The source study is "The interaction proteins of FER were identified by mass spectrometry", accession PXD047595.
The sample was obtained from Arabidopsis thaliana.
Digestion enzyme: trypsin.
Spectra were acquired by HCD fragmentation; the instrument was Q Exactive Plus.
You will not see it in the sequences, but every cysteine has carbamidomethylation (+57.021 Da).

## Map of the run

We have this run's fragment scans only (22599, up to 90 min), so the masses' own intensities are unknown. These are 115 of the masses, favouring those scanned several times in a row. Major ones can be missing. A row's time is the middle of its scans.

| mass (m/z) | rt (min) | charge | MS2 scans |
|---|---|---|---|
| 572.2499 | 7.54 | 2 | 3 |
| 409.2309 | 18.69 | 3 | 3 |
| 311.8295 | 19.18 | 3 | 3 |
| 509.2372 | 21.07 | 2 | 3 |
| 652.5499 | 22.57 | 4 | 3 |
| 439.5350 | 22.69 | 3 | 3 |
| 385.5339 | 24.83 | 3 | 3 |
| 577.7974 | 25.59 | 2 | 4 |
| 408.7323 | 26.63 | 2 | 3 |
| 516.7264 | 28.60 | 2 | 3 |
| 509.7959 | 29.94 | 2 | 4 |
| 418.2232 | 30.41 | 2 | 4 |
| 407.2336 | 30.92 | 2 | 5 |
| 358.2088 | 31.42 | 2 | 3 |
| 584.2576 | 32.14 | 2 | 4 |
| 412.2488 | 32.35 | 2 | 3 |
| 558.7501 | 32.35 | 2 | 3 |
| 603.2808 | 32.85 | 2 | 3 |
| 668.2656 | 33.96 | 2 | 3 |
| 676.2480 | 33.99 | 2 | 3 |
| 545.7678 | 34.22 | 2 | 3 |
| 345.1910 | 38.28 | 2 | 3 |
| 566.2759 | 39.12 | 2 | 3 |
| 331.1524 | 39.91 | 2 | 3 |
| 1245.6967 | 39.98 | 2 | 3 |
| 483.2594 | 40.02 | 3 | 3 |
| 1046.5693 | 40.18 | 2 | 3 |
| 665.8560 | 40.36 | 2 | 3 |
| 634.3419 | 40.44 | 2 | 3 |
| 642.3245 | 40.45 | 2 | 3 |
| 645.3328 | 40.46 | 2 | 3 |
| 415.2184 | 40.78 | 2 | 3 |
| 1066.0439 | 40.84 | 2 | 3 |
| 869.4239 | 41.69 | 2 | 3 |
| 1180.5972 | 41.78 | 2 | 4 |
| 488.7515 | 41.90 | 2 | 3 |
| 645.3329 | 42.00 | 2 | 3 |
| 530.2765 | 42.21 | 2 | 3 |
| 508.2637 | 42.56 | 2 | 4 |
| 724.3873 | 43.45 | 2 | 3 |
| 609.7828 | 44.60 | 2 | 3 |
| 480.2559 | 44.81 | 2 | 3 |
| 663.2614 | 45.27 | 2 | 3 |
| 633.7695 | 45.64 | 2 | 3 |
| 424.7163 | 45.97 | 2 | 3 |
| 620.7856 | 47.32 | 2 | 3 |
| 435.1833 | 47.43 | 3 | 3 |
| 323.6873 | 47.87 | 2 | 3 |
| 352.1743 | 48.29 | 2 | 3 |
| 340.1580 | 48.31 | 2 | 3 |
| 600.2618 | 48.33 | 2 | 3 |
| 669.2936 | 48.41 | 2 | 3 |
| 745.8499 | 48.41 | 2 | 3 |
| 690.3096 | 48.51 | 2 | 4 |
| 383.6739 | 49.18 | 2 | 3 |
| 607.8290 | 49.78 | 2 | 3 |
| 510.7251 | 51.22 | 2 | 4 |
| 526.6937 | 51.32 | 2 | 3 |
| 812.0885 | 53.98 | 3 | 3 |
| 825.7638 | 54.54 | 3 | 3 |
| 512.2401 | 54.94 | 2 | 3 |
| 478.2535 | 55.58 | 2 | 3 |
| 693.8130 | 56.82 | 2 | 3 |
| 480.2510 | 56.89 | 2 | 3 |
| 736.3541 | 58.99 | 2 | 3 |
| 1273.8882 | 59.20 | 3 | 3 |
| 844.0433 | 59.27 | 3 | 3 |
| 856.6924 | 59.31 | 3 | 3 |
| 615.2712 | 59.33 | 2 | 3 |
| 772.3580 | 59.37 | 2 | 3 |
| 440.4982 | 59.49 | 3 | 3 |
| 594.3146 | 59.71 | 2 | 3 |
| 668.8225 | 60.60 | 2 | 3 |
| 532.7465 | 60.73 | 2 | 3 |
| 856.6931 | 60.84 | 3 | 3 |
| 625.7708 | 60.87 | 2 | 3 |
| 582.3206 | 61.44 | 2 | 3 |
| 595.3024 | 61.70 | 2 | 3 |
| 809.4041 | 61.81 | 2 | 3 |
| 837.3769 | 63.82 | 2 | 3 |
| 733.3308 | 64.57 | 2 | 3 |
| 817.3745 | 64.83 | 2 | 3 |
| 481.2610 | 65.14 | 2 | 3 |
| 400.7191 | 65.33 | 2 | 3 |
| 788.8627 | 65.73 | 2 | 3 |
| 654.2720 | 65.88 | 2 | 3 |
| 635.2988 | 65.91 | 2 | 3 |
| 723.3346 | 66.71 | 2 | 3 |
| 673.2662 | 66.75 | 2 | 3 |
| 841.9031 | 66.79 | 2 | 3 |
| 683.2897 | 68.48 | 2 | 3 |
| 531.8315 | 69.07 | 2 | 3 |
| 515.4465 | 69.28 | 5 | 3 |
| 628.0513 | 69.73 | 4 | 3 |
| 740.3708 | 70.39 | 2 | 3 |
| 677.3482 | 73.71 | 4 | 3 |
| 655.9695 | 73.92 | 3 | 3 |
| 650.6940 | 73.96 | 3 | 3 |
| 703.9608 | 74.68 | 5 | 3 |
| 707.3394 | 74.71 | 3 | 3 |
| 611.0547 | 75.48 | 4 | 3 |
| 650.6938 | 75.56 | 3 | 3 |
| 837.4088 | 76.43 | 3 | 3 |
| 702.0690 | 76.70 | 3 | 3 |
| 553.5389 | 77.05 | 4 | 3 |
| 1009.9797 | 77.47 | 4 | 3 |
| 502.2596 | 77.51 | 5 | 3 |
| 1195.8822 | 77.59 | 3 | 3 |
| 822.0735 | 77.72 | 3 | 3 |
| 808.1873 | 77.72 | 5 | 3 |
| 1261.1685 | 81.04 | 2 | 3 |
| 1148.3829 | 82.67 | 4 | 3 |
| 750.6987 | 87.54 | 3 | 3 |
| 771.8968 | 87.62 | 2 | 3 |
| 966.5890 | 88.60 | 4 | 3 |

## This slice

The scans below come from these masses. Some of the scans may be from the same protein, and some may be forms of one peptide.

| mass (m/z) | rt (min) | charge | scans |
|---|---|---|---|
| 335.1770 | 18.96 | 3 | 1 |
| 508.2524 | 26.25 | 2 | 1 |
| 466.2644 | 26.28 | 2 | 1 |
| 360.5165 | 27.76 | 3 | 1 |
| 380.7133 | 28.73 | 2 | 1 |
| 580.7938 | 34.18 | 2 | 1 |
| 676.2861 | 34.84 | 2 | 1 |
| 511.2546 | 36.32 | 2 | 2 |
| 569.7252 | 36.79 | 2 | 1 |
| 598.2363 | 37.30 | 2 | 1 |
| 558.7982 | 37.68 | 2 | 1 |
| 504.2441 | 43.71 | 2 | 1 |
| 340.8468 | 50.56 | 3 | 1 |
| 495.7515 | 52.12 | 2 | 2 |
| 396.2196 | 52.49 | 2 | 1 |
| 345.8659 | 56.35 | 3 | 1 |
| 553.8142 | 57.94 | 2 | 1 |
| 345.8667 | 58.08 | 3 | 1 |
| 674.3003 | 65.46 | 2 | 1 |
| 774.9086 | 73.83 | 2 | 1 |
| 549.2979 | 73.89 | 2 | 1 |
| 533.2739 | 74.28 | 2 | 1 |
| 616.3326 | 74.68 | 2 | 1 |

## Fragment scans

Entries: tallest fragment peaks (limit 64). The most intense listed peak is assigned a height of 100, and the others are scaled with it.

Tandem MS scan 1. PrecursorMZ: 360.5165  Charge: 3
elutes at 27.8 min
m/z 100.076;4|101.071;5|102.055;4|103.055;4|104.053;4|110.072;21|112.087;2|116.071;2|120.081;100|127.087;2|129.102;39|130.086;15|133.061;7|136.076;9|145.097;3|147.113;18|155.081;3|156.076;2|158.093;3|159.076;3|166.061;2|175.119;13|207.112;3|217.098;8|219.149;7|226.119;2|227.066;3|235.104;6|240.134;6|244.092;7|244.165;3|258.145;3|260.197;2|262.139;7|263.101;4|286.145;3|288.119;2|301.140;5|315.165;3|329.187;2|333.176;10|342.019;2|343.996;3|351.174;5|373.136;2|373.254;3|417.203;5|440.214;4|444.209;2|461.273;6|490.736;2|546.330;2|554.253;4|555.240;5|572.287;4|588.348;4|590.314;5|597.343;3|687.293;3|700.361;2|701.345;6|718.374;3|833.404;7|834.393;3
Rank 1: VFDQEKADK
Chance of being right: 99%
Competing matches: none
From: Large ribosomal subunit protein eL38z/eL38y (RPL38A, O22860)
Fragment ions: 101.071 [immonium Q]; 102.055 [immonium E]; 120.081 [immonium F]; 129.102 [y1-H2O]; 130.086 [y1-NH3]; 147.113 [y1]; 219.149 [a2]; 240.134 [int EK-H2O]; 244.092 [int DQ]; 258.145 [int EK]; 262.139 [y2]; 263.101 [int FD]; 315.165 [y3-H2O]; 333.176 [y3]; 351.174 [y6-NH3++]; 373.136 [int DQE]; 417.203 [y7++]; 444.209 [int EKAD]; 461.273 [y4]; 490.736 [y8++]; 590.314 [y5]; 700.361 [y6-H2O]; 701.345 [y6-NH3]; 718.374 [y6]; 833.404 [y7]

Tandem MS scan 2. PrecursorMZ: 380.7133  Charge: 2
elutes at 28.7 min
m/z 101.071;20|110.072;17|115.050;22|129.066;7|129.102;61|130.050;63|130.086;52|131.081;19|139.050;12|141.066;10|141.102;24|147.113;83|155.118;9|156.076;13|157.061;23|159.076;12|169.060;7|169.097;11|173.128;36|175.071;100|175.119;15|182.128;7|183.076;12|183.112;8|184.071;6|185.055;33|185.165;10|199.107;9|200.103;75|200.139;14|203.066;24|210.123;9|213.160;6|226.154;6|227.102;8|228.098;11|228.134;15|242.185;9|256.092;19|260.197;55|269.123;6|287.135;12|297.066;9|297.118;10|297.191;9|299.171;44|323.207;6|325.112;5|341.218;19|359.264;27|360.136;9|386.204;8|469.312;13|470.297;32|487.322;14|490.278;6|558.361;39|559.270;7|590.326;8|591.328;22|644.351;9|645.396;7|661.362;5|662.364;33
Rank 1: DSAQVLK
Chance of being right: 99%
Competing matches: none
From: Ribulose bisphosphate carboxylase small subunit 1A, chloroplastic (RBCS-1A, P10795) (or a close relative)
Fragment ions: 101.071 [immonium Q]; 129.102 [y1-H2O]; 130.086 [y1-NH3]; 147.113 [y1]; 175.071 [a2]; 185.055 [b2-H2O]; 203.066 [b2]; 242.185 [y2-H2O]; 256.092 [b3-H2O]; 260.197 [y2]; 269.123 [int SAQ-H2O]; 287.135 [int SAQ]; 299.171 [int AQV]; 341.218 [int QVL]; 359.264 [y3]; 386.204 [int SAQV]; 469.312 [y4-H2O]; 470.297 [y4-NH3]; 487.322 [y4]; 558.361 [y5]; 645.396 [y6]

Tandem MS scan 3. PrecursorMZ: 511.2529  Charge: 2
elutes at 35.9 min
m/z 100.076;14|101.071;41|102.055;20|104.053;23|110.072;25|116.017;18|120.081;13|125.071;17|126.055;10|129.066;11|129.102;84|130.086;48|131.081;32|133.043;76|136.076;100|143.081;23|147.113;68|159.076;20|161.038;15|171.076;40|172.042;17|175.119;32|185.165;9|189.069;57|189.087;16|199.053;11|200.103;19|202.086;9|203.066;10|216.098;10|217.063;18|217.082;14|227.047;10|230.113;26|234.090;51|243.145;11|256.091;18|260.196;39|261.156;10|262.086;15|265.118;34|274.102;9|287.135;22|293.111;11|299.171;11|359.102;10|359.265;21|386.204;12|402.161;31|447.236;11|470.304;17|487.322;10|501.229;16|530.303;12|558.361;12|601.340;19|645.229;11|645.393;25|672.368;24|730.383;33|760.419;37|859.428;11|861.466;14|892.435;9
Against scan 2, the neutral mass is about 261.08 Da heavier. Shared peaks include that scan's y1, y2, y3, y4, y5 and y6.
Rank 1: CTDSAQVLK
Chance of being right: 99%
Competing matches: none
From: Ribulose bisphosphate carboxylase small subunit 1A, chloroplastic (RBCS-1A, P10795) (or a close relative)
Fragment ions: 101.071 [immonium Q]; 129.102 [y1-H2O]; 130.086 [y1-NH3]; 133.043 [a1]; 147.113 [y1]; 234.090 [a2]; 256.091 [int DSA-H2O]; 260.196 [y2]; 262.086 [b2]; 274.102 [int DSA]; 287.135 [int SAQ]; 299.171 [int AQV]; 359.102 [b3-H2O]; 359.265 [y3]; 386.204 [int SAQV]; 402.161 [int DSAQ]; 487.322 [y4]; 558.361 [y5]; 645.229 [b6-H2O]; 645.393 [y6]; 760.419 [y7]; 861.466 [y8]

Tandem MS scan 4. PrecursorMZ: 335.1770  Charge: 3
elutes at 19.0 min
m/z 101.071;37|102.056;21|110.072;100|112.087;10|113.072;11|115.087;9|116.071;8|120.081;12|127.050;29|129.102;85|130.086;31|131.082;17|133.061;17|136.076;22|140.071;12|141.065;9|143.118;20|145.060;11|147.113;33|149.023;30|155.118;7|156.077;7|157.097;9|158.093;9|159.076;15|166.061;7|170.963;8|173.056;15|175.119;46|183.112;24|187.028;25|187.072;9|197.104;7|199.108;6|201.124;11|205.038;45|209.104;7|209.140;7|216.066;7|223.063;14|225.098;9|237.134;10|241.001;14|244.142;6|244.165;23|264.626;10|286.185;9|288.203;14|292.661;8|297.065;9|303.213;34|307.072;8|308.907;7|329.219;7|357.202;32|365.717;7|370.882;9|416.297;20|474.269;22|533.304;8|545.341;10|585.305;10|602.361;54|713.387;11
Rank 1: TGDQGEIRK
Chance of being right: 99%
Competing matches: none
From: Peroxidase 21 (PER21, Q42580)
Fragment ions: 101.071 [immonium Q]; 102.056 [immonium E]; 112.087 [immonium R-NH3]; 129.102 [y1-H2O]; 130.086 [y1-NH3]; 131.082 [a2]; 141.065 [b2-H2O]; 147.113 [y1]; 159.076 [b2]; 286.185 [y2-NH3]; 303.213 [y2]; 357.202 [y6-NH3++]; 365.717 [y6++]; 416.297 [y3]; 545.341 [y4]; 602.361 [y5]; 713.387 [y6-NH3]

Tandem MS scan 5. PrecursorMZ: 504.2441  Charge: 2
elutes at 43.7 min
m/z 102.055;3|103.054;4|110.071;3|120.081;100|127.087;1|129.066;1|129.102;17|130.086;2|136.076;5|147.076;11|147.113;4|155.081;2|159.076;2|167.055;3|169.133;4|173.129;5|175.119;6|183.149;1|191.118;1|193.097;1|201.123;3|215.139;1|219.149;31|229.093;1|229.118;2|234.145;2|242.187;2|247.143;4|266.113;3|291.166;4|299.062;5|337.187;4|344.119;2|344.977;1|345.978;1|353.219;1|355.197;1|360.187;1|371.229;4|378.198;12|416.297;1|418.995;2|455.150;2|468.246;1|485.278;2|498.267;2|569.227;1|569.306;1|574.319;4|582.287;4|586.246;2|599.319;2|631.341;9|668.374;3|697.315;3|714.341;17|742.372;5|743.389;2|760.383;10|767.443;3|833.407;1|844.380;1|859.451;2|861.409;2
Rank 1: KLENNDFAG
Chance of being right: 99%
Competing matches: none
From: Large ribosomal subunit protein uL10c (RPL10, Q9FY50)
Fragment ions: 102.055 [immonium E]; 120.081 [immonium F]; 129.066 [y2-H2O]; 147.076 [y2]; 229.093 [int NN]; 242.187 [b2]; 344.119 [int NND]; 353.219 [b3-H2O]; 371.229 [b3]; 468.246 [b4-NH3]; 582.287 [b5-NH3]; 599.319 [b5]; 697.315 [b6-NH3]; 714.341 [b6]; 844.380 [b7-NH3]; 861.409 [b7]

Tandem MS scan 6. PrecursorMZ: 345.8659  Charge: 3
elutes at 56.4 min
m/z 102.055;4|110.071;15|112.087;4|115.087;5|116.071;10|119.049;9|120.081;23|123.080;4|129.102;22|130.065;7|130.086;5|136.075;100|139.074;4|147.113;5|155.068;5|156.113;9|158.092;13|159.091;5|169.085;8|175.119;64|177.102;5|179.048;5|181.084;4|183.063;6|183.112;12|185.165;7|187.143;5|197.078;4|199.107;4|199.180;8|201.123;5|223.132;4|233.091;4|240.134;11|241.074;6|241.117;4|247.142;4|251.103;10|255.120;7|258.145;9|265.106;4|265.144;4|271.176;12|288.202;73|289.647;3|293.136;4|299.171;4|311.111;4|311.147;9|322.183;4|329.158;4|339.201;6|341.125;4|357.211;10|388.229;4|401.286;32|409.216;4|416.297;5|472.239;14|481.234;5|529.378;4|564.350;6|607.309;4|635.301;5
Rank 1: KEVDYLLR
Chance of being right: 50%
Competing matches: KEVDYLIR (50%)
From: Ribulose bisphosphate carboxylase small subunit 1A, chloroplastic (RBCS-1A, P10795) (or a close relative)
Fragment ions (best match): 102.055 [immonium E]; 112.087 [immonium R-NH3]; 136.075 [immonium Y]; 158.092 [y1-NH3]; 175.119 [y1]; 240.134 [b2-H2O]; 241.117 [b2-NH3]; 258.145 [b2]; 271.176 [y2-NH3]; 288.202 [y2]; 339.201 [b3-H2O]; 357.211 [b3]; 401.286 [y3]; 472.239 [b4]; 564.350 [y4]; 607.309 [a5]; 635.301 [b5]

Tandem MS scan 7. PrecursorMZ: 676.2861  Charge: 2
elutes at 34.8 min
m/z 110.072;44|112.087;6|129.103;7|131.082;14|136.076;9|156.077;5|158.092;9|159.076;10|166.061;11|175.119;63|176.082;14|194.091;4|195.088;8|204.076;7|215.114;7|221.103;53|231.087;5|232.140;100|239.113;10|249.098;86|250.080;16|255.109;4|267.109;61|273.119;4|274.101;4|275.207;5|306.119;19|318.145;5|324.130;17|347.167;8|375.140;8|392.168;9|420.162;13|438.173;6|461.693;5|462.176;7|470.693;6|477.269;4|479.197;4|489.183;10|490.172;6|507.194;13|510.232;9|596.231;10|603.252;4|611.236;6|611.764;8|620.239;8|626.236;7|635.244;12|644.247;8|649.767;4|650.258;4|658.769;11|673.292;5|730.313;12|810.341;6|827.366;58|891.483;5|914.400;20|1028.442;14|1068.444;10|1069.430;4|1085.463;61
Rank 1: EHGNSPGYYDGR
Chance of being right: 99%
Competing matches: none
From: Ribulose bisphosphate carboxylase small subunit 1A, chloroplastic (RBCS-1A, P10795)
Fragment ions: 110.072 [immonium H]; 112.087 [immonium R-NH3]; 136.076 [immonium Y]; 158.092 [y1-NH3]; 175.119 [y1]; 195.088 [int HG]; 215.114 [y2-NH3]; 232.140 [y2]; 239.113 [a2]; 249.098 [b2-H2O]; 267.109 [b2]; 306.119 [b3-H2O]; 318.145 [int PGY]; 324.130 [b3]; 347.167 [y3]; 420.162 [b4-H2O]; 438.173 [b4]; 507.194 [b5-H2O]; 510.232 [y4]; 596.231 [int PGYYD]; 603.252 [y11-NH3++]; 611.764 [y11++]; 673.292 [y5]; 730.313 [y6]; 810.341 [y7-NH3]; 827.366 [y7]; 914.400 [y8]; 1028.442 [y9]; 1068.444 [y10-NH3]; 1085.463 [y10]

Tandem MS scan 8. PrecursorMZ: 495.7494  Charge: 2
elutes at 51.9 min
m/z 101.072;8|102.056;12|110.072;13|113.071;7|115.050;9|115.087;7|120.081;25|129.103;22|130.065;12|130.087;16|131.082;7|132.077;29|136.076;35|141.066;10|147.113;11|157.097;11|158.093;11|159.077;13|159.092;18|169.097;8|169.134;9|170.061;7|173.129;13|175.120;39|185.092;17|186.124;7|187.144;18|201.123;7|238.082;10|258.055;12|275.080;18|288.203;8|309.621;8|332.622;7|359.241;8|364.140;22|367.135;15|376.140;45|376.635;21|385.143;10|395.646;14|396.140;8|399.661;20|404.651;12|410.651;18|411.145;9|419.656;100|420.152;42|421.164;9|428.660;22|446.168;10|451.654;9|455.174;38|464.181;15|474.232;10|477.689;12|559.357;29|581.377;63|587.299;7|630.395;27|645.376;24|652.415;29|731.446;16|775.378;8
Rank 1: NCAPIM(ox)LR
Chance of being right: 90%
Competing matches: none
From: L-ascorbate peroxidase 3 (APX3, Q42564) (or a close relative)
Fragment ions: 158.093 [y1-NH3]; 175.120 [y1]; 258.055 [b2-NH3]; 275.080 [b2]; 288.203 [y2]; 581.377 [y5-CH4SO]; 645.376 [y5]; 652.415 [y6-CH4SO]

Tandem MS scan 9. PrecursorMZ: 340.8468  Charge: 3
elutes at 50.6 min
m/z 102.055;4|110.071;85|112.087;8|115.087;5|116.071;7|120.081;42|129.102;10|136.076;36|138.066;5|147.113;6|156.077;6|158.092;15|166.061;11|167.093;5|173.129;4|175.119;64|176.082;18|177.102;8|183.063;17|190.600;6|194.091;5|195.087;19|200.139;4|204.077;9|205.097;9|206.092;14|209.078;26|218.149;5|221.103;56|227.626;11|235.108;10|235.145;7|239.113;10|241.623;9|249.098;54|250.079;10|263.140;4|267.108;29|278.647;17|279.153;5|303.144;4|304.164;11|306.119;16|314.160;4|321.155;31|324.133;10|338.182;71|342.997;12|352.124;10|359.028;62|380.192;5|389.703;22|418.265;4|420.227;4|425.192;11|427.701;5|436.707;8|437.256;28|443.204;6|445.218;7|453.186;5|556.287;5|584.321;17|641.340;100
Rank 1: LEHGFVYR
Chance of being right: 99%
Competing matches: none
From: Ribulose bisphosphate carboxylase small subunit 1A, chloroplastic (RBCS-1A, P10795) (or a close relative)
Fragment ions: 102.055 [immonium E]; 110.071 [immonium H]; 112.087 [immonium R-NH3]; 120.081 [immonium F]; 136.076 [immonium Y]; 158.092 [y1-NH3]; 167.093 [int HG-CO]; 175.119 [y1]; 177.102 [int GF-CO]; 190.600 [b3++]; 195.087 [int HG]; 205.097 [int GF]; 235.145 [int VY-CO]; 239.113 [int EH-CO]; 249.098 [int EH-H2O]; 263.140 [int VY]; 267.108 [int EH]; 304.164 [int GFV]; 321.155 [y2-NH3]; 338.182 [y2]; 380.192 [b3]; 389.703 [y6++]; 420.227 [y3-NH3]; 445.218 [y7-H2O++]; 584.321 [y4]; 641.340 [y5]

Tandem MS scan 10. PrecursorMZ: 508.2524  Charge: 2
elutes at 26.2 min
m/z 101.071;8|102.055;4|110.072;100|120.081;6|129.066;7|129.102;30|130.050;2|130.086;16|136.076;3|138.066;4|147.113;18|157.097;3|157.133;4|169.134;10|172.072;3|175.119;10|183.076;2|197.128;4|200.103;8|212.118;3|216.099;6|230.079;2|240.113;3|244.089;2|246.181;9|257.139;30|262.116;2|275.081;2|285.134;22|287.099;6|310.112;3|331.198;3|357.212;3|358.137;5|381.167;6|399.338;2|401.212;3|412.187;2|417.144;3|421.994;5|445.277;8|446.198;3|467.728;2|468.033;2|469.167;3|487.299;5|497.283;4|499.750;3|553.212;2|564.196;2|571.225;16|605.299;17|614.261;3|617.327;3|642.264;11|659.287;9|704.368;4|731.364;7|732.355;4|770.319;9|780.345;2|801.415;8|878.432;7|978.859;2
Rank 1: HFNGDAQVK
Chance of being right: 99%
Competing matches: none
From: Fasciclin-like arabinogalactan protein 16 (FLA16, Q8RWC5) (or a close relative)
Fragment ions: 101.071 [immonium Q]; 110.072 [immonium H]; 120.081 [immonium F]; 129.102 [y1-H2O]; 130.086 [y1-NH3]; 147.113 [y1]; 172.072 [int NG]; 200.103 [int AQ]; 246.181 [y2]; 257.139 [a2]; 262.116 [int FN]; 285.134 [b2]; 287.099 [int NGD]; 357.212 [y3-NH3]; 358.137 [int NGDA]; 381.167 [b3-H2O]; 445.277 [y4]; 553.212 [b5-H2O]; 571.225 [b5]; 617.327 [y6]; 642.264 [b6]; 731.364 [y7]; 770.319 [b7]; 878.432 [y8]

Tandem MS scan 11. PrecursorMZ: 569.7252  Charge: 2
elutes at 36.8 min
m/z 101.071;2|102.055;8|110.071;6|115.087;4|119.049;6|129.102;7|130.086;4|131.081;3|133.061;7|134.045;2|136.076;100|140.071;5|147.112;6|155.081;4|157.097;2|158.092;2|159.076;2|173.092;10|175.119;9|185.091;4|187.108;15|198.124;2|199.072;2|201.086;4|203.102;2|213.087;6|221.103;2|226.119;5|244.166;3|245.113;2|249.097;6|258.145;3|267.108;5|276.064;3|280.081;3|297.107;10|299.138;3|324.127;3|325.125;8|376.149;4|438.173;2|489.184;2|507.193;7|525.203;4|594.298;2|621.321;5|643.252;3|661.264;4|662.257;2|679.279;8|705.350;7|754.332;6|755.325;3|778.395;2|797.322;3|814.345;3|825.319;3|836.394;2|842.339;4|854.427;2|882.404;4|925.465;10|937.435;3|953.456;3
Relative to scan 7, the neutral mass is about 213.12 Da lighter. The peaks in common include that scan's b2, b3 and b4. Shifted by that mass: that scan's y3 to 134.045 (y1 here), y4 to 297.107 (y2 here).
Rank 1: EHGNSPGYYD
Chance of being right: 99%
Competing matches: none
From: Ribulose bisphosphate carboxylase small subunit 1A, chloroplastic (RBCS-1A, P10795)
Fragment ions: 102.055 [a1]; 110.071 [immonium H]; 134.045 [y1]; 136.076 [immonium Y]; 155.081 [int PG]; 157.097 [int SP-CO]; 185.091 [int SP]; 249.097 [b2-H2O]; 267.108 [b2]; 297.107 [y2]; 324.127 [b3]; 438.173 [b4]; 507.193 [b5-H2O]; 525.203 [b5]; 661.264 [b7-H2O]; 662.257 [b7-NH3]; 679.279 [b7]; 814.345 [a8]; 825.319 [b8-NH3]; 842.339 [b8]

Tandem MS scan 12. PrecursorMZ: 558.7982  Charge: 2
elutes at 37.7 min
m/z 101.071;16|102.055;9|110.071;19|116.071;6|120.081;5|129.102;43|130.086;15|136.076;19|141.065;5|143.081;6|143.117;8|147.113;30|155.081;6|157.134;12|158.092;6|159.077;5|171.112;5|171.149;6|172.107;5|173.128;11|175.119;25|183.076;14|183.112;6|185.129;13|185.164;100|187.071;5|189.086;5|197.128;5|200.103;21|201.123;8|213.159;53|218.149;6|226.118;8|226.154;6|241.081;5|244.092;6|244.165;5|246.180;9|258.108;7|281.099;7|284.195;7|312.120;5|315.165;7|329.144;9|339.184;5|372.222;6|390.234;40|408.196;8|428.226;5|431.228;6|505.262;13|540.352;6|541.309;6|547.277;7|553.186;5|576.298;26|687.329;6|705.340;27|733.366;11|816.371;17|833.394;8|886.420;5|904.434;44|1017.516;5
Rank 1: VLAQEADGSVK
Chance of being right: 99%
Competing matches: none
From: Fasciclin-like arabinogalactan protein 16 (FLA16, Q8RWC5)
Fragment ions: 101.071 [immonium Q]; 102.055 [immonium E]; 129.102 [y1-H2O]; 130.086 [y1-NH3]; 147.113 [y1]; 157.134 [int LA-CO]; 159.077 [int AD-CO]; 172.107 [int AQ-CO]; 185.129 [int LA]; 185.164 [a2]; 187.071 [int AD]; 200.103 [int AQ]; 213.159 [b2]; 244.092 [int ADG]; 246.180 [y2]; 258.108 [int QE]; 284.195 [b3]; 329.144 [int AQE]; 372.222 [y4-H2O]; 390.234 [y4]; 408.196 [y8-H2O++]; 505.262 [y5]; 576.298 [y6]; 687.329 [y7-H2O]; 705.340 [y7]; 816.371 [y8-NH3]; 833.394 [y8]; 886.420 [y9-H2O]; 904.434 [y9]; 1017.516 [y10]

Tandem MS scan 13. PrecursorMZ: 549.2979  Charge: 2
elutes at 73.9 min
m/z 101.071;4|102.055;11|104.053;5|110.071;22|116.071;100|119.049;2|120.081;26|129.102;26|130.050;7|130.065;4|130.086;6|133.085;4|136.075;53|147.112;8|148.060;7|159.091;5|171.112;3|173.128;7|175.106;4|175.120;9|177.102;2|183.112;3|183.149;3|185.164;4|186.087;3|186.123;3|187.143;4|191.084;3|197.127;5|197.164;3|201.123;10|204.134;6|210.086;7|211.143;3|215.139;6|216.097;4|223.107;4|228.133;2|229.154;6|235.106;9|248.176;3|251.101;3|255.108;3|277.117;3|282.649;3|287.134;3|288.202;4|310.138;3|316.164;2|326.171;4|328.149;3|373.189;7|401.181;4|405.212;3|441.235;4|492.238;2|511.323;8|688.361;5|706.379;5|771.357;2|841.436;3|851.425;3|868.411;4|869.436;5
Rank 1: KFETLSYLP
Chance of being right: 95%
Competing matches: none
From: Ribulose bisphosphate carboxylase small subunit 1A, chloroplastic (RBCS-1A, P10795) (or a close relative)
Fragment ions: 102.055 [immonium E]; 116.071 [y1]; 120.081 [immonium F]; 136.075 [immonium Y]; 173.128 [int LS-CO]; 183.112 [int LS-H2O]; 187.143 [int TL-CO]; 197.127 [int TL-H2O]; 201.123 [int LS]; 211.143 [y2-H2O]; 215.139 [int TL]; 223.107 [int SY-CO]; 229.154 [y2]; 248.176 [a2]; 251.101 [int SY]; 277.117 [int FE]; 405.212 [b3]; 688.361 [b6-H2O]; 706.379 [b6]; 841.436 [a7]; 851.425 [b7-H2O]; 869.436 [b7]

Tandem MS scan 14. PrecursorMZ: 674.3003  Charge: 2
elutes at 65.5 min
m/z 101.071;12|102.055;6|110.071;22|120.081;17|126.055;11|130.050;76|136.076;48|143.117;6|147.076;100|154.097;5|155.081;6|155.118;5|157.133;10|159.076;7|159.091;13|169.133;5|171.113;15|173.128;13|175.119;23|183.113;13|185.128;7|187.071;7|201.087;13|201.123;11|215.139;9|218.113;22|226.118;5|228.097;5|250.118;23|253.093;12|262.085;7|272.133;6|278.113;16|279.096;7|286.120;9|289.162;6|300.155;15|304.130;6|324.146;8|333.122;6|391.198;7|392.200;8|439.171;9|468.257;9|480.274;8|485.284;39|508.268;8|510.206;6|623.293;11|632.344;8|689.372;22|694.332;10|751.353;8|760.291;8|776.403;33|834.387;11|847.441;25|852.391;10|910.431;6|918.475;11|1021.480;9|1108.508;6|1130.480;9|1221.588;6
Rank 1: LAWHDAGTYDAQ
Chance of being right: 99%
Competing matches: none
From: L-ascorbate peroxidase 3 (APX3, Q42564)
Fragment ions: 101.071 [immonium Q]; 110.071 [immonium H]; 130.050 [y1-NH3]; 136.076 [immonium Y]; 147.076 [y1]; 157.133 [a2]; 159.076 [int GT]; 159.091 [immonium W]; 185.128 [b2]; 187.071 [int DA]; 201.087 [y2-NH3]; 218.113 [y2]; 253.093 [int HD]; 279.096 [int YD]; 324.146 [int WH]; 439.171 [int WHD]; 480.274 [a4]; 508.268 [b4]; 510.206 [int AWHD]; 623.293 [b5]; 694.332 [b6]; 751.353 [b7]; 834.387 [b8-H2O]; 852.391 [b8]; 1130.480 [b10]

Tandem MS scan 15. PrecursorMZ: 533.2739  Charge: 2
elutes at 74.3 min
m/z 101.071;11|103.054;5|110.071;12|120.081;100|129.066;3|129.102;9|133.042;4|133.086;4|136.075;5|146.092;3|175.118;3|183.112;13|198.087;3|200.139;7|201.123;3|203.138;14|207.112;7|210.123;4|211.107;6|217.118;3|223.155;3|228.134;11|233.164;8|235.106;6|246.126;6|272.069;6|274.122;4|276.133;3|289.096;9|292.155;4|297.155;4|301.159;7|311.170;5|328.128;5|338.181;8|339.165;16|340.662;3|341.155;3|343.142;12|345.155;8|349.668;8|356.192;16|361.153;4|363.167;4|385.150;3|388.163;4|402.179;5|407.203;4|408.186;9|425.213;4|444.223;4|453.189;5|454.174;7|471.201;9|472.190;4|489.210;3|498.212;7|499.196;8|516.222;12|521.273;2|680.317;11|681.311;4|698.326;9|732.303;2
Rank 1: QVQCISFIA
Chance of being right: 95%
Competing matches: none
From: Ribulose bisphosphate carboxylase small subunit 1A, chloroplastic (RBCS-1A, P10795) (or a close relative)
Fragment ions: 101.071 [a1]; 120.081 [immonium F]; 133.042 [immonium C(cam)]; 183.112 [int IS-H2O]; 200.139 [a2]; 201.123 [int IS]; 203.138 [y2]; 207.112 [int SF-CO]; 210.123 [b2-H2O]; 211.107 [b2-NH3]; 228.134 [b2]; 235.106 [int SF]; 246.126 [int CI-CO]; 274.122 [int CI]; 289.096 [int QC]; 338.181 [b3-H2O]; 339.165 [b3-NH3]; 343.142 [int CIS-H2O]; 356.192 [b3]; 361.153 [int CIS]; 388.163 [int VQC]; 402.179 [int QCI]; 489.210 [int QCIS]; 498.212 [b4-H2O]; 499.196 [b4-NH3]; 516.222 [b4]; 698.326 [b6-H2O]

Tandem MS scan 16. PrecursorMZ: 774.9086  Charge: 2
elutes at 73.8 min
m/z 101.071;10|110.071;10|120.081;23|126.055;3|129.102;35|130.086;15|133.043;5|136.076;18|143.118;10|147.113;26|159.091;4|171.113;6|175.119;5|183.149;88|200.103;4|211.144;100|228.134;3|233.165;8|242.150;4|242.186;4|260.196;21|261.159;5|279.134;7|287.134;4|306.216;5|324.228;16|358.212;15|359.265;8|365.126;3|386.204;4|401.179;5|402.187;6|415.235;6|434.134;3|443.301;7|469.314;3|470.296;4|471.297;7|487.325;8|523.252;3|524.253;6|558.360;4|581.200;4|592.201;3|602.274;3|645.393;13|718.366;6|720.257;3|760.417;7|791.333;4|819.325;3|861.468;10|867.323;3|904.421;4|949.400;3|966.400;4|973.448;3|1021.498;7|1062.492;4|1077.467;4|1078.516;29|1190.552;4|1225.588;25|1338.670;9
Relative to scan 3, this peptide measures about 527.31 Da heavier. Shared peaks include scan 3's y1, y2, y3, y4, y5, y6, y7 and y8.
Rank 1: LPLFGCTDSAQVLK
Chance of being right: 99%
Competing matches: none
From: Ribulose bisphosphate carboxylase small subunit 1A, chloroplastic (RBCS-1A, P10795) (or a close relative)
Fragment ions: 101.071 [immonium Q]; 120.081 [immonium F]; 129.102 [y1-H2O]; 130.086 [y1-NH3]; 133.043 [immonium C(cam)]; 147.113 [y1]; 183.149 [a2]; 200.103 [int AQ]; 211.144 [b2]; 228.134 [int QV]; 233.165 [int LF-CO]; 242.186 [y2-H2O]; 260.196 [y2]; 261.159 [int LF]; 287.134 [int SAQ]; 306.216 [b3-H2O]; 324.228 [b3]; 358.212 [int PLF]; 359.265 [y3]; 365.126 [int FGC]; 386.204 [int SAQV]; 415.235 [int PLFG]; 434.134 [int GCTD]; 443.301 [a4]; 469.314 [y4-H2O]; 470.296 [y4-NH3]; 471.297 [b4]; 487.325 [y4]; 558.360 [y5]; 645.393 [y6]; 718.366 [y13++]; 760.417 [y7]; 861.468 [y8]; 904.421 [b8]; 973.448 [b9-H2O]; 1021.498 [y9]; 1062.492 [b10]; 1078.516 [y10]; 1190.552 [b11]; 1225.588 [y11]; 1338.670 [y12]

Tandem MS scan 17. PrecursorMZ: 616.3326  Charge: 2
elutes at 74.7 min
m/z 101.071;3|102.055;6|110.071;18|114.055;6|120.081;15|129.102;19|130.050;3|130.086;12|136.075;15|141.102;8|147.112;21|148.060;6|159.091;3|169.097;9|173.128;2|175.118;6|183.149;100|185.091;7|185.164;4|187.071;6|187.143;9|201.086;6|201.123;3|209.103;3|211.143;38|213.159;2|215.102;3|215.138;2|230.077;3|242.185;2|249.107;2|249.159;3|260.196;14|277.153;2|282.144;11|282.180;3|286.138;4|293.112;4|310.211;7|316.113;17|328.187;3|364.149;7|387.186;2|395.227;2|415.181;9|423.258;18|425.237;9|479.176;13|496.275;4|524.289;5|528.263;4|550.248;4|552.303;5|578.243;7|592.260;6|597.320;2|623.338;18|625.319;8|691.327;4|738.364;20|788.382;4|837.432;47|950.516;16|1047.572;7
Rank 1: (ac)-AAPIVDAEYLK
Chance of being right: 99%
Competing matches: none
From: L-ascorbate peroxidase 3 (APX3, Q42564)
Fragment ions: 102.055 [immonium E]; 114.055 [b1]; 129.102 [y1-H2O]; 130.086 [y1-NH3]; 136.075 [immonium Y]; 147.112 [y1]; 185.091 [b2]; 242.185 [y2-H2O]; 260.196 [y2]; 282.144 [b3]; 282.180 [int API]; 286.138 [int VDA]; 310.211 [int PIV]; 316.113 [int DAE]; 328.187 [int IVD]; 364.149 [int AEY]; 395.227 [b4]; 415.181 [int VDAE]; 423.258 [y3]; 425.237 [int PIVD]; 479.176 [int DAEY]; 496.275 [int PIVDA]; 524.289 [y9++]; 552.303 [y4]; 623.338 [y5]; 625.319 [int PIVDAE]; 738.364 [y6]; 837.432 [y7]; 950.516 [y8]; 1047.572 [y9]

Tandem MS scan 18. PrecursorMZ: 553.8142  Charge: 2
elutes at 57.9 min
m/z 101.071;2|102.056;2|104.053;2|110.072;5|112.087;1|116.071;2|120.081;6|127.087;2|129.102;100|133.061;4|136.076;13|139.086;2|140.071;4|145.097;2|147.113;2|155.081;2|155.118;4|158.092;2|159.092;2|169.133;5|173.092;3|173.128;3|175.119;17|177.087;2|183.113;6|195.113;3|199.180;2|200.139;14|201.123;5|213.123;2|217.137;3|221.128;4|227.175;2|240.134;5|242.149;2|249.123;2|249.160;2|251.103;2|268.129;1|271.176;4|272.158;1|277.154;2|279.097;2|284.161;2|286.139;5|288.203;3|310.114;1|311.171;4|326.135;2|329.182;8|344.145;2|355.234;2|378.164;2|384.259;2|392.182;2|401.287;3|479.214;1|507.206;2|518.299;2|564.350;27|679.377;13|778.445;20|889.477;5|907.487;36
Rank 1: AKEVDYLLR
Chance of being right: 50%
Competing matches: AKEVDYLIR (50%)
From: Ribulose bisphosphate carboxylase small subunit 1A, chloroplastic (RBCS-1A, P10795) (or a close relative)
Fragment ions (best match): 102.056 [immonium E]; 112.087 [immonium R-NH3]; 136.076 [immonium Y]; 158.092 [y1-NH3]; 175.119 [y1]; 183.113 [b2-NH3]; 199.180 [int LL-CO]; 200.139 [b2]; 227.175 [int LL]; 249.160 [int YL-CO]; 251.103 [int DY-CO]; 271.176 [y2-NH3]; 277.154 [int YL]; 279.097 [int DY]; 288.203 [y2]; 311.171 [b3-H2O]; 326.135 [int EVD-H2O]; 329.182 [b3]; 344.145 [int EVD]; 378.164 [int VDY]; 384.259 [y3-NH3]; 392.182 [int DYL]; 401.287 [y3]; 507.206 [int EVDY]; 518.299 [y8++]; 564.350 [y4]; 679.377 [y5]; 778.445 [y6]; 889.477 [y7-H2O]; 907.487 [y7]

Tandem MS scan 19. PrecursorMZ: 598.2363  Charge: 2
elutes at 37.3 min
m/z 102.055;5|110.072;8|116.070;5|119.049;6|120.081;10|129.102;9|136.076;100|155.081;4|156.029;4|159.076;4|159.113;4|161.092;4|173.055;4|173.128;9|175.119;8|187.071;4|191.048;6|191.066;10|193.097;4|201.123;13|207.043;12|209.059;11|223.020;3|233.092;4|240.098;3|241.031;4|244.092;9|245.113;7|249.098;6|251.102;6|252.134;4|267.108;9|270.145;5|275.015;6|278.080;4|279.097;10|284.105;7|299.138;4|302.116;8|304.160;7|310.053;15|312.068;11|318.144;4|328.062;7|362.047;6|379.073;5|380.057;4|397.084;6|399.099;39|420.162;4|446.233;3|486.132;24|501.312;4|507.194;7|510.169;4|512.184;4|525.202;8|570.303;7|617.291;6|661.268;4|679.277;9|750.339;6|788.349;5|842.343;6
Against scan 11, this peptide measures about 57.02 Da heavier. The peaks in common include scan 11's b2, b5, b7 and b8. Shifted by that mass: scan 11's y1 to 191.066 (y2 here).
Rank 1: EHGNSPGYYDG
Chance of being right: 99%
Competing matches: none
From: Ribulose bisphosphate carboxylase small subunit 1A, chloroplastic (RBCS-1A, P10795)
Fragment ions: 102.055 [a1]; 110.072 [immonium H]; 136.076 [immonium Y]; 173.055 [y2-H2O]; 191.066 [y2]; 249.098 [b2-H2O]; 267.108 [b2]; 318.144 [int PGY]; 420.162 [b4-H2O]; 507.194 [b5-H2O]; 525.202 [b5]; 661.268 [b7-H2O]; 679.277 [b7]; 842.343 [b8]

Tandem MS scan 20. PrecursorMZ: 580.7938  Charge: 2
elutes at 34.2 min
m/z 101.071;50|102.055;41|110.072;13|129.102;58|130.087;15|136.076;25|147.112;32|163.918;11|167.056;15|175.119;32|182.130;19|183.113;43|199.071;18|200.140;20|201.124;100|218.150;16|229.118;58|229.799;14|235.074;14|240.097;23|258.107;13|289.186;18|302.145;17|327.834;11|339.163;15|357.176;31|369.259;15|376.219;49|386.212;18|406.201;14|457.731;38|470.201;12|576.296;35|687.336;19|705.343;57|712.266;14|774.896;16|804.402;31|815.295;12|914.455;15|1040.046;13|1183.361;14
Rank 1: VEQVEAESAAK
Chance of being right: 99%
Competing matches: none
From: Polyadenylate-binding protein 2 (PAB2, P42731)
Fragment ions: 101.071 [immonium Q]; 102.055 [immonium E]; 129.102 [y1-H2O]; 130.087 [y1-NH3]; 147.112 [y1]; 200.140 [y2-H2O]; 201.124 [a2]; 218.150 [y2]; 229.118 [b2]; 240.097 [int EQ-H2O]; 258.107 [int EQ]; 289.186 [y3]; 339.163 [b3-H2O]; 357.176 [b3]; 376.219 [y4]; 457.731 [y9-H2O++]; 576.296 [y6]; 687.336 [y7-H2O]; 705.343 [y7]; 804.402 [y8]; 914.455 [y9-H2O]

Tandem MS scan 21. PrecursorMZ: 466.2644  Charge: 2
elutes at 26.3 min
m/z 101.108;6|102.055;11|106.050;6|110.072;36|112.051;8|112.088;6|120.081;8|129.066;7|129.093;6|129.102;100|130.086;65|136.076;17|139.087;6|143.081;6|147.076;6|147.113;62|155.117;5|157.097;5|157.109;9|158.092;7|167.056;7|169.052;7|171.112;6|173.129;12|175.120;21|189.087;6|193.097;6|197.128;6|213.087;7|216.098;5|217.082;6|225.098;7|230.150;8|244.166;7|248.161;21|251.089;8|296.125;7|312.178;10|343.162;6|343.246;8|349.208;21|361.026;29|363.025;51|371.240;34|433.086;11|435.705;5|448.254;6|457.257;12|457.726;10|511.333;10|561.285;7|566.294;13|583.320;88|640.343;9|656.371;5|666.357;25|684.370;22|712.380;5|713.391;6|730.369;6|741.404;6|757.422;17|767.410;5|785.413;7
Rank 1: RTLPDTTK
Chance of being right: 95%
Competing matches: none
From: Large ribosomal subunit protein uL10c (RPL10, Q9FY50)
Fragment ions: 101.108 [immonium K]; 112.088 [immonium R-NH3]; 129.102 [y1-H2O]; 130.086 [y1-NH3]; 147.113 [y1]; 189.087 [int DT-CO]; 213.087 [int PD]; 217.082 [int DT]; 230.150 [y2-H2O]; 248.161 [y2]; 343.246 [a3]; 349.208 [y3]; 371.240 [b3]; 457.257 [p-H2O++]; 561.285 [y5]; 566.294 [b5-NH3]; 583.320 [b5]; 656.371 [a6]; 666.357 [b6-H2O]; 684.370 [b6]; 757.422 [a7]; 767.410 [b7-H2O]; 785.413 [b7]

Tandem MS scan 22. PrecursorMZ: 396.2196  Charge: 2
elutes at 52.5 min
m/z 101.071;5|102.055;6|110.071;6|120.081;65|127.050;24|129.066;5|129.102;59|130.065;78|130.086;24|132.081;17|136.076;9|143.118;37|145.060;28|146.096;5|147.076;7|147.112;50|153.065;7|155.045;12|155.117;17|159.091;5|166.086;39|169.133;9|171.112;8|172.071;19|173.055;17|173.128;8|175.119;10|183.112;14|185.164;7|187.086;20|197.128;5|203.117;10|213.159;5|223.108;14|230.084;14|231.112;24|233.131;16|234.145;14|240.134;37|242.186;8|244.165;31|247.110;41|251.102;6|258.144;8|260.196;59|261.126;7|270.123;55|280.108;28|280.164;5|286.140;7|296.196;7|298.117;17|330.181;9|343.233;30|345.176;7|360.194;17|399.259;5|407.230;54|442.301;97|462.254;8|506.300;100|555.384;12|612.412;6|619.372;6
Rank 1: DGIVM(ox)LK
Chance of being right: 98%
Competing matches: none
From: Peroxidase 21 (PER21, Q42580)
Fragment ions: 129.102 [y1-H2O]; 130.086 [y1-NH3]; 145.060 [a2]; 147.112 [y1]; 155.045 [b2-H2O]; 173.055 [b2]; 242.186 [y2-H2O]; 258.144 [a3]; 260.196 [y2]; 286.140 [b3]; 343.233 [y3-CH4SO]; 360.194 [int IVM(ox)]; 407.230 [y3]; 442.301 [y4-CH4SO]; 506.300 [y4]; 555.384 [y5-CH4SO]

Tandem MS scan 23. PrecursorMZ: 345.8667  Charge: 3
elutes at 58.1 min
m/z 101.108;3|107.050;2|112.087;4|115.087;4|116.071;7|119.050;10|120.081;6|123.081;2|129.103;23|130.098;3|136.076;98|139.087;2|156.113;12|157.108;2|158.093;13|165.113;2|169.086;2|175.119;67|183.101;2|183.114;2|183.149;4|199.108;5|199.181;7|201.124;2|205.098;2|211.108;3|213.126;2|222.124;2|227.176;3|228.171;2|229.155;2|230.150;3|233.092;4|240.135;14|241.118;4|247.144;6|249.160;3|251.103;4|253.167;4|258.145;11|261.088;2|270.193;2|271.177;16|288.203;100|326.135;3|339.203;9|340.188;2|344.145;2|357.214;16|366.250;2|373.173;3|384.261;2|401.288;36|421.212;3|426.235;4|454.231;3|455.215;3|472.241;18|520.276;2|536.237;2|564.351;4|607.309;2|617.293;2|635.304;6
Rank 1: KEVDYLLR
Chance of being right: 50%
Competing matches: KEVDYLIR (50%)
From: Ribulose bisphosphate carboxylase small subunit 1A, chloroplastic (RBCS-1A, P10795) (or a close relative)
Fragment ions (best match): 101.108 [a1]; 112.087 [immonium R-NH3]; 136.076 [immonium Y]; 157.108 [y1-H2O]; 158.093 [y1-NH3]; 175.119 [y1]; 199.181 [int LL-CO]; 227.176 [int LL]; 230.150 [a2]; 240.135 [b2-H2O]; 241.118 [b2-NH3]; 258.145 [b2]; 270.193 [y2-H2O]; 271.177 [y2-NH3]; 288.203 [y2]; 326.135 [int EVD-H2O]; 339.203 [b3-H2O]; 344.145 [int EVD]; 357.214 [b3]; 384.261 [y3-NH3]; 401.288 [y3]; 454.231 [b4-H2O]; 455.215 [b4-NH3]; 472.241 [b4]; 564.351 [y4]; 607.309 [a5]; 617.293 [b5-H2O]; 635.304 [b5]

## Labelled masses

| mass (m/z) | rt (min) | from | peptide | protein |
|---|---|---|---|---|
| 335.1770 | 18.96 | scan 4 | TGDQGEIRK | PER21 |
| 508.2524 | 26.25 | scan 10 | HFNGDAQVK | FLA16 (or a close relative) |
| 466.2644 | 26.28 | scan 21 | RTLPDTTK | RPL10 |
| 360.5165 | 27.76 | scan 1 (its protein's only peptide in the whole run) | VFDQEKADK | RPL38A (rests on one peptide) |
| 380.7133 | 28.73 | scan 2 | DSAQVLK | RBCS-1A (or a close relative) |
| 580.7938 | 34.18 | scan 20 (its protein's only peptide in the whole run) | VEQVEAESAAK | PAB2 (rests on one peptide) |
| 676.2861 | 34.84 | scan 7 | EHGNSPGYYDGR | RBCS-1A |
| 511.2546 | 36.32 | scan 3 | CTDSAQVLK | RBCS-1A (or a close relative) |
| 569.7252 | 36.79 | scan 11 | EHGNSPGYYD | RBCS-1A |
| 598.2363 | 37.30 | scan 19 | EHGNSPGYYDG | RBCS-1A |
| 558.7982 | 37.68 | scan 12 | VLAQEADGSVK | FLA16 |
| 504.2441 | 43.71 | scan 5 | KLENNDFAG | RPL10 |
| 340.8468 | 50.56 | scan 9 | LEHGFVYR | RBCS-1A (or a close relative) |
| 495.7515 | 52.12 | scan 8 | NCAPIM(ox)LR | APX3 (or a close relative) |
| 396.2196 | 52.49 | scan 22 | DGIVM(ox)LK | PER21 |
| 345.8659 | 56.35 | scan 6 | KEVDYLLR (I or L uncertain) | RBCS-1A (or a close relative) |
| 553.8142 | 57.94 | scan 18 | AKEVDYLLR (I or L uncertain) | RBCS-1A (or a close relative) |
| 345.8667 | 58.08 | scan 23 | KEVDYLLR (I or L uncertain) | RBCS-1A (or a close relative) |
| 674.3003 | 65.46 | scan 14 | LAWHDAGTYDAQ | APX3 |
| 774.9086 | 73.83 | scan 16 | LPLFGCTDSAQVLK | RBCS-1A (or a close relative) |
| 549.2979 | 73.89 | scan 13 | KFETLSYLP | RBCS-1A (or a close relative) |
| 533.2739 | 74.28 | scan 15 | QVQCISFIA | RBCS-1A (or a close relative) |
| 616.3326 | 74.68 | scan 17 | (ac)-AAPIVDAEYLK | APX3 |

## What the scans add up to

- Scans 2, 3, 6, 7, 9, 11, 13, 15, 16, 18, 19 and 23: 11 peptides of Ribulose bisphosphate carboxylase small subunit 1A, chloroplastic (RBCS-1A, P10795). These scans cover residues 66-74, 82-90, 101-120, 127-140 and 164-172 of its 180 residues. 8 of the peptides could also come from a close relative.
- Scans 4 and 22: 2 peptides of Peroxidase 21 (PER21, Q42580). These scans cover residues 134-140 and 313-321 of its 327 residues.
- Scans 5 and 21: 2 peptides of Large ribosomal subunit protein uL10c (RPL10, Q9FY50). These scans cover residues 83-90 and 144-152 of its 220 residues.
- Scans 8, 14 and 17: 3 peptides of L-ascorbate peroxidase 3 (APX3, Q42564). These scans cover residues 2-12 and 29-48 of its 287 residues. 1 of the peptides could also come from a close relative.
- Scans 10 and 12: 2 peptides of Fasciclin-like arabinogalactan protein 16 (FLA16, Q8RWC5). These scans cover residues 250-258 and 360-370 of its 445 residues. 1 of the peptides could also come from a close relative.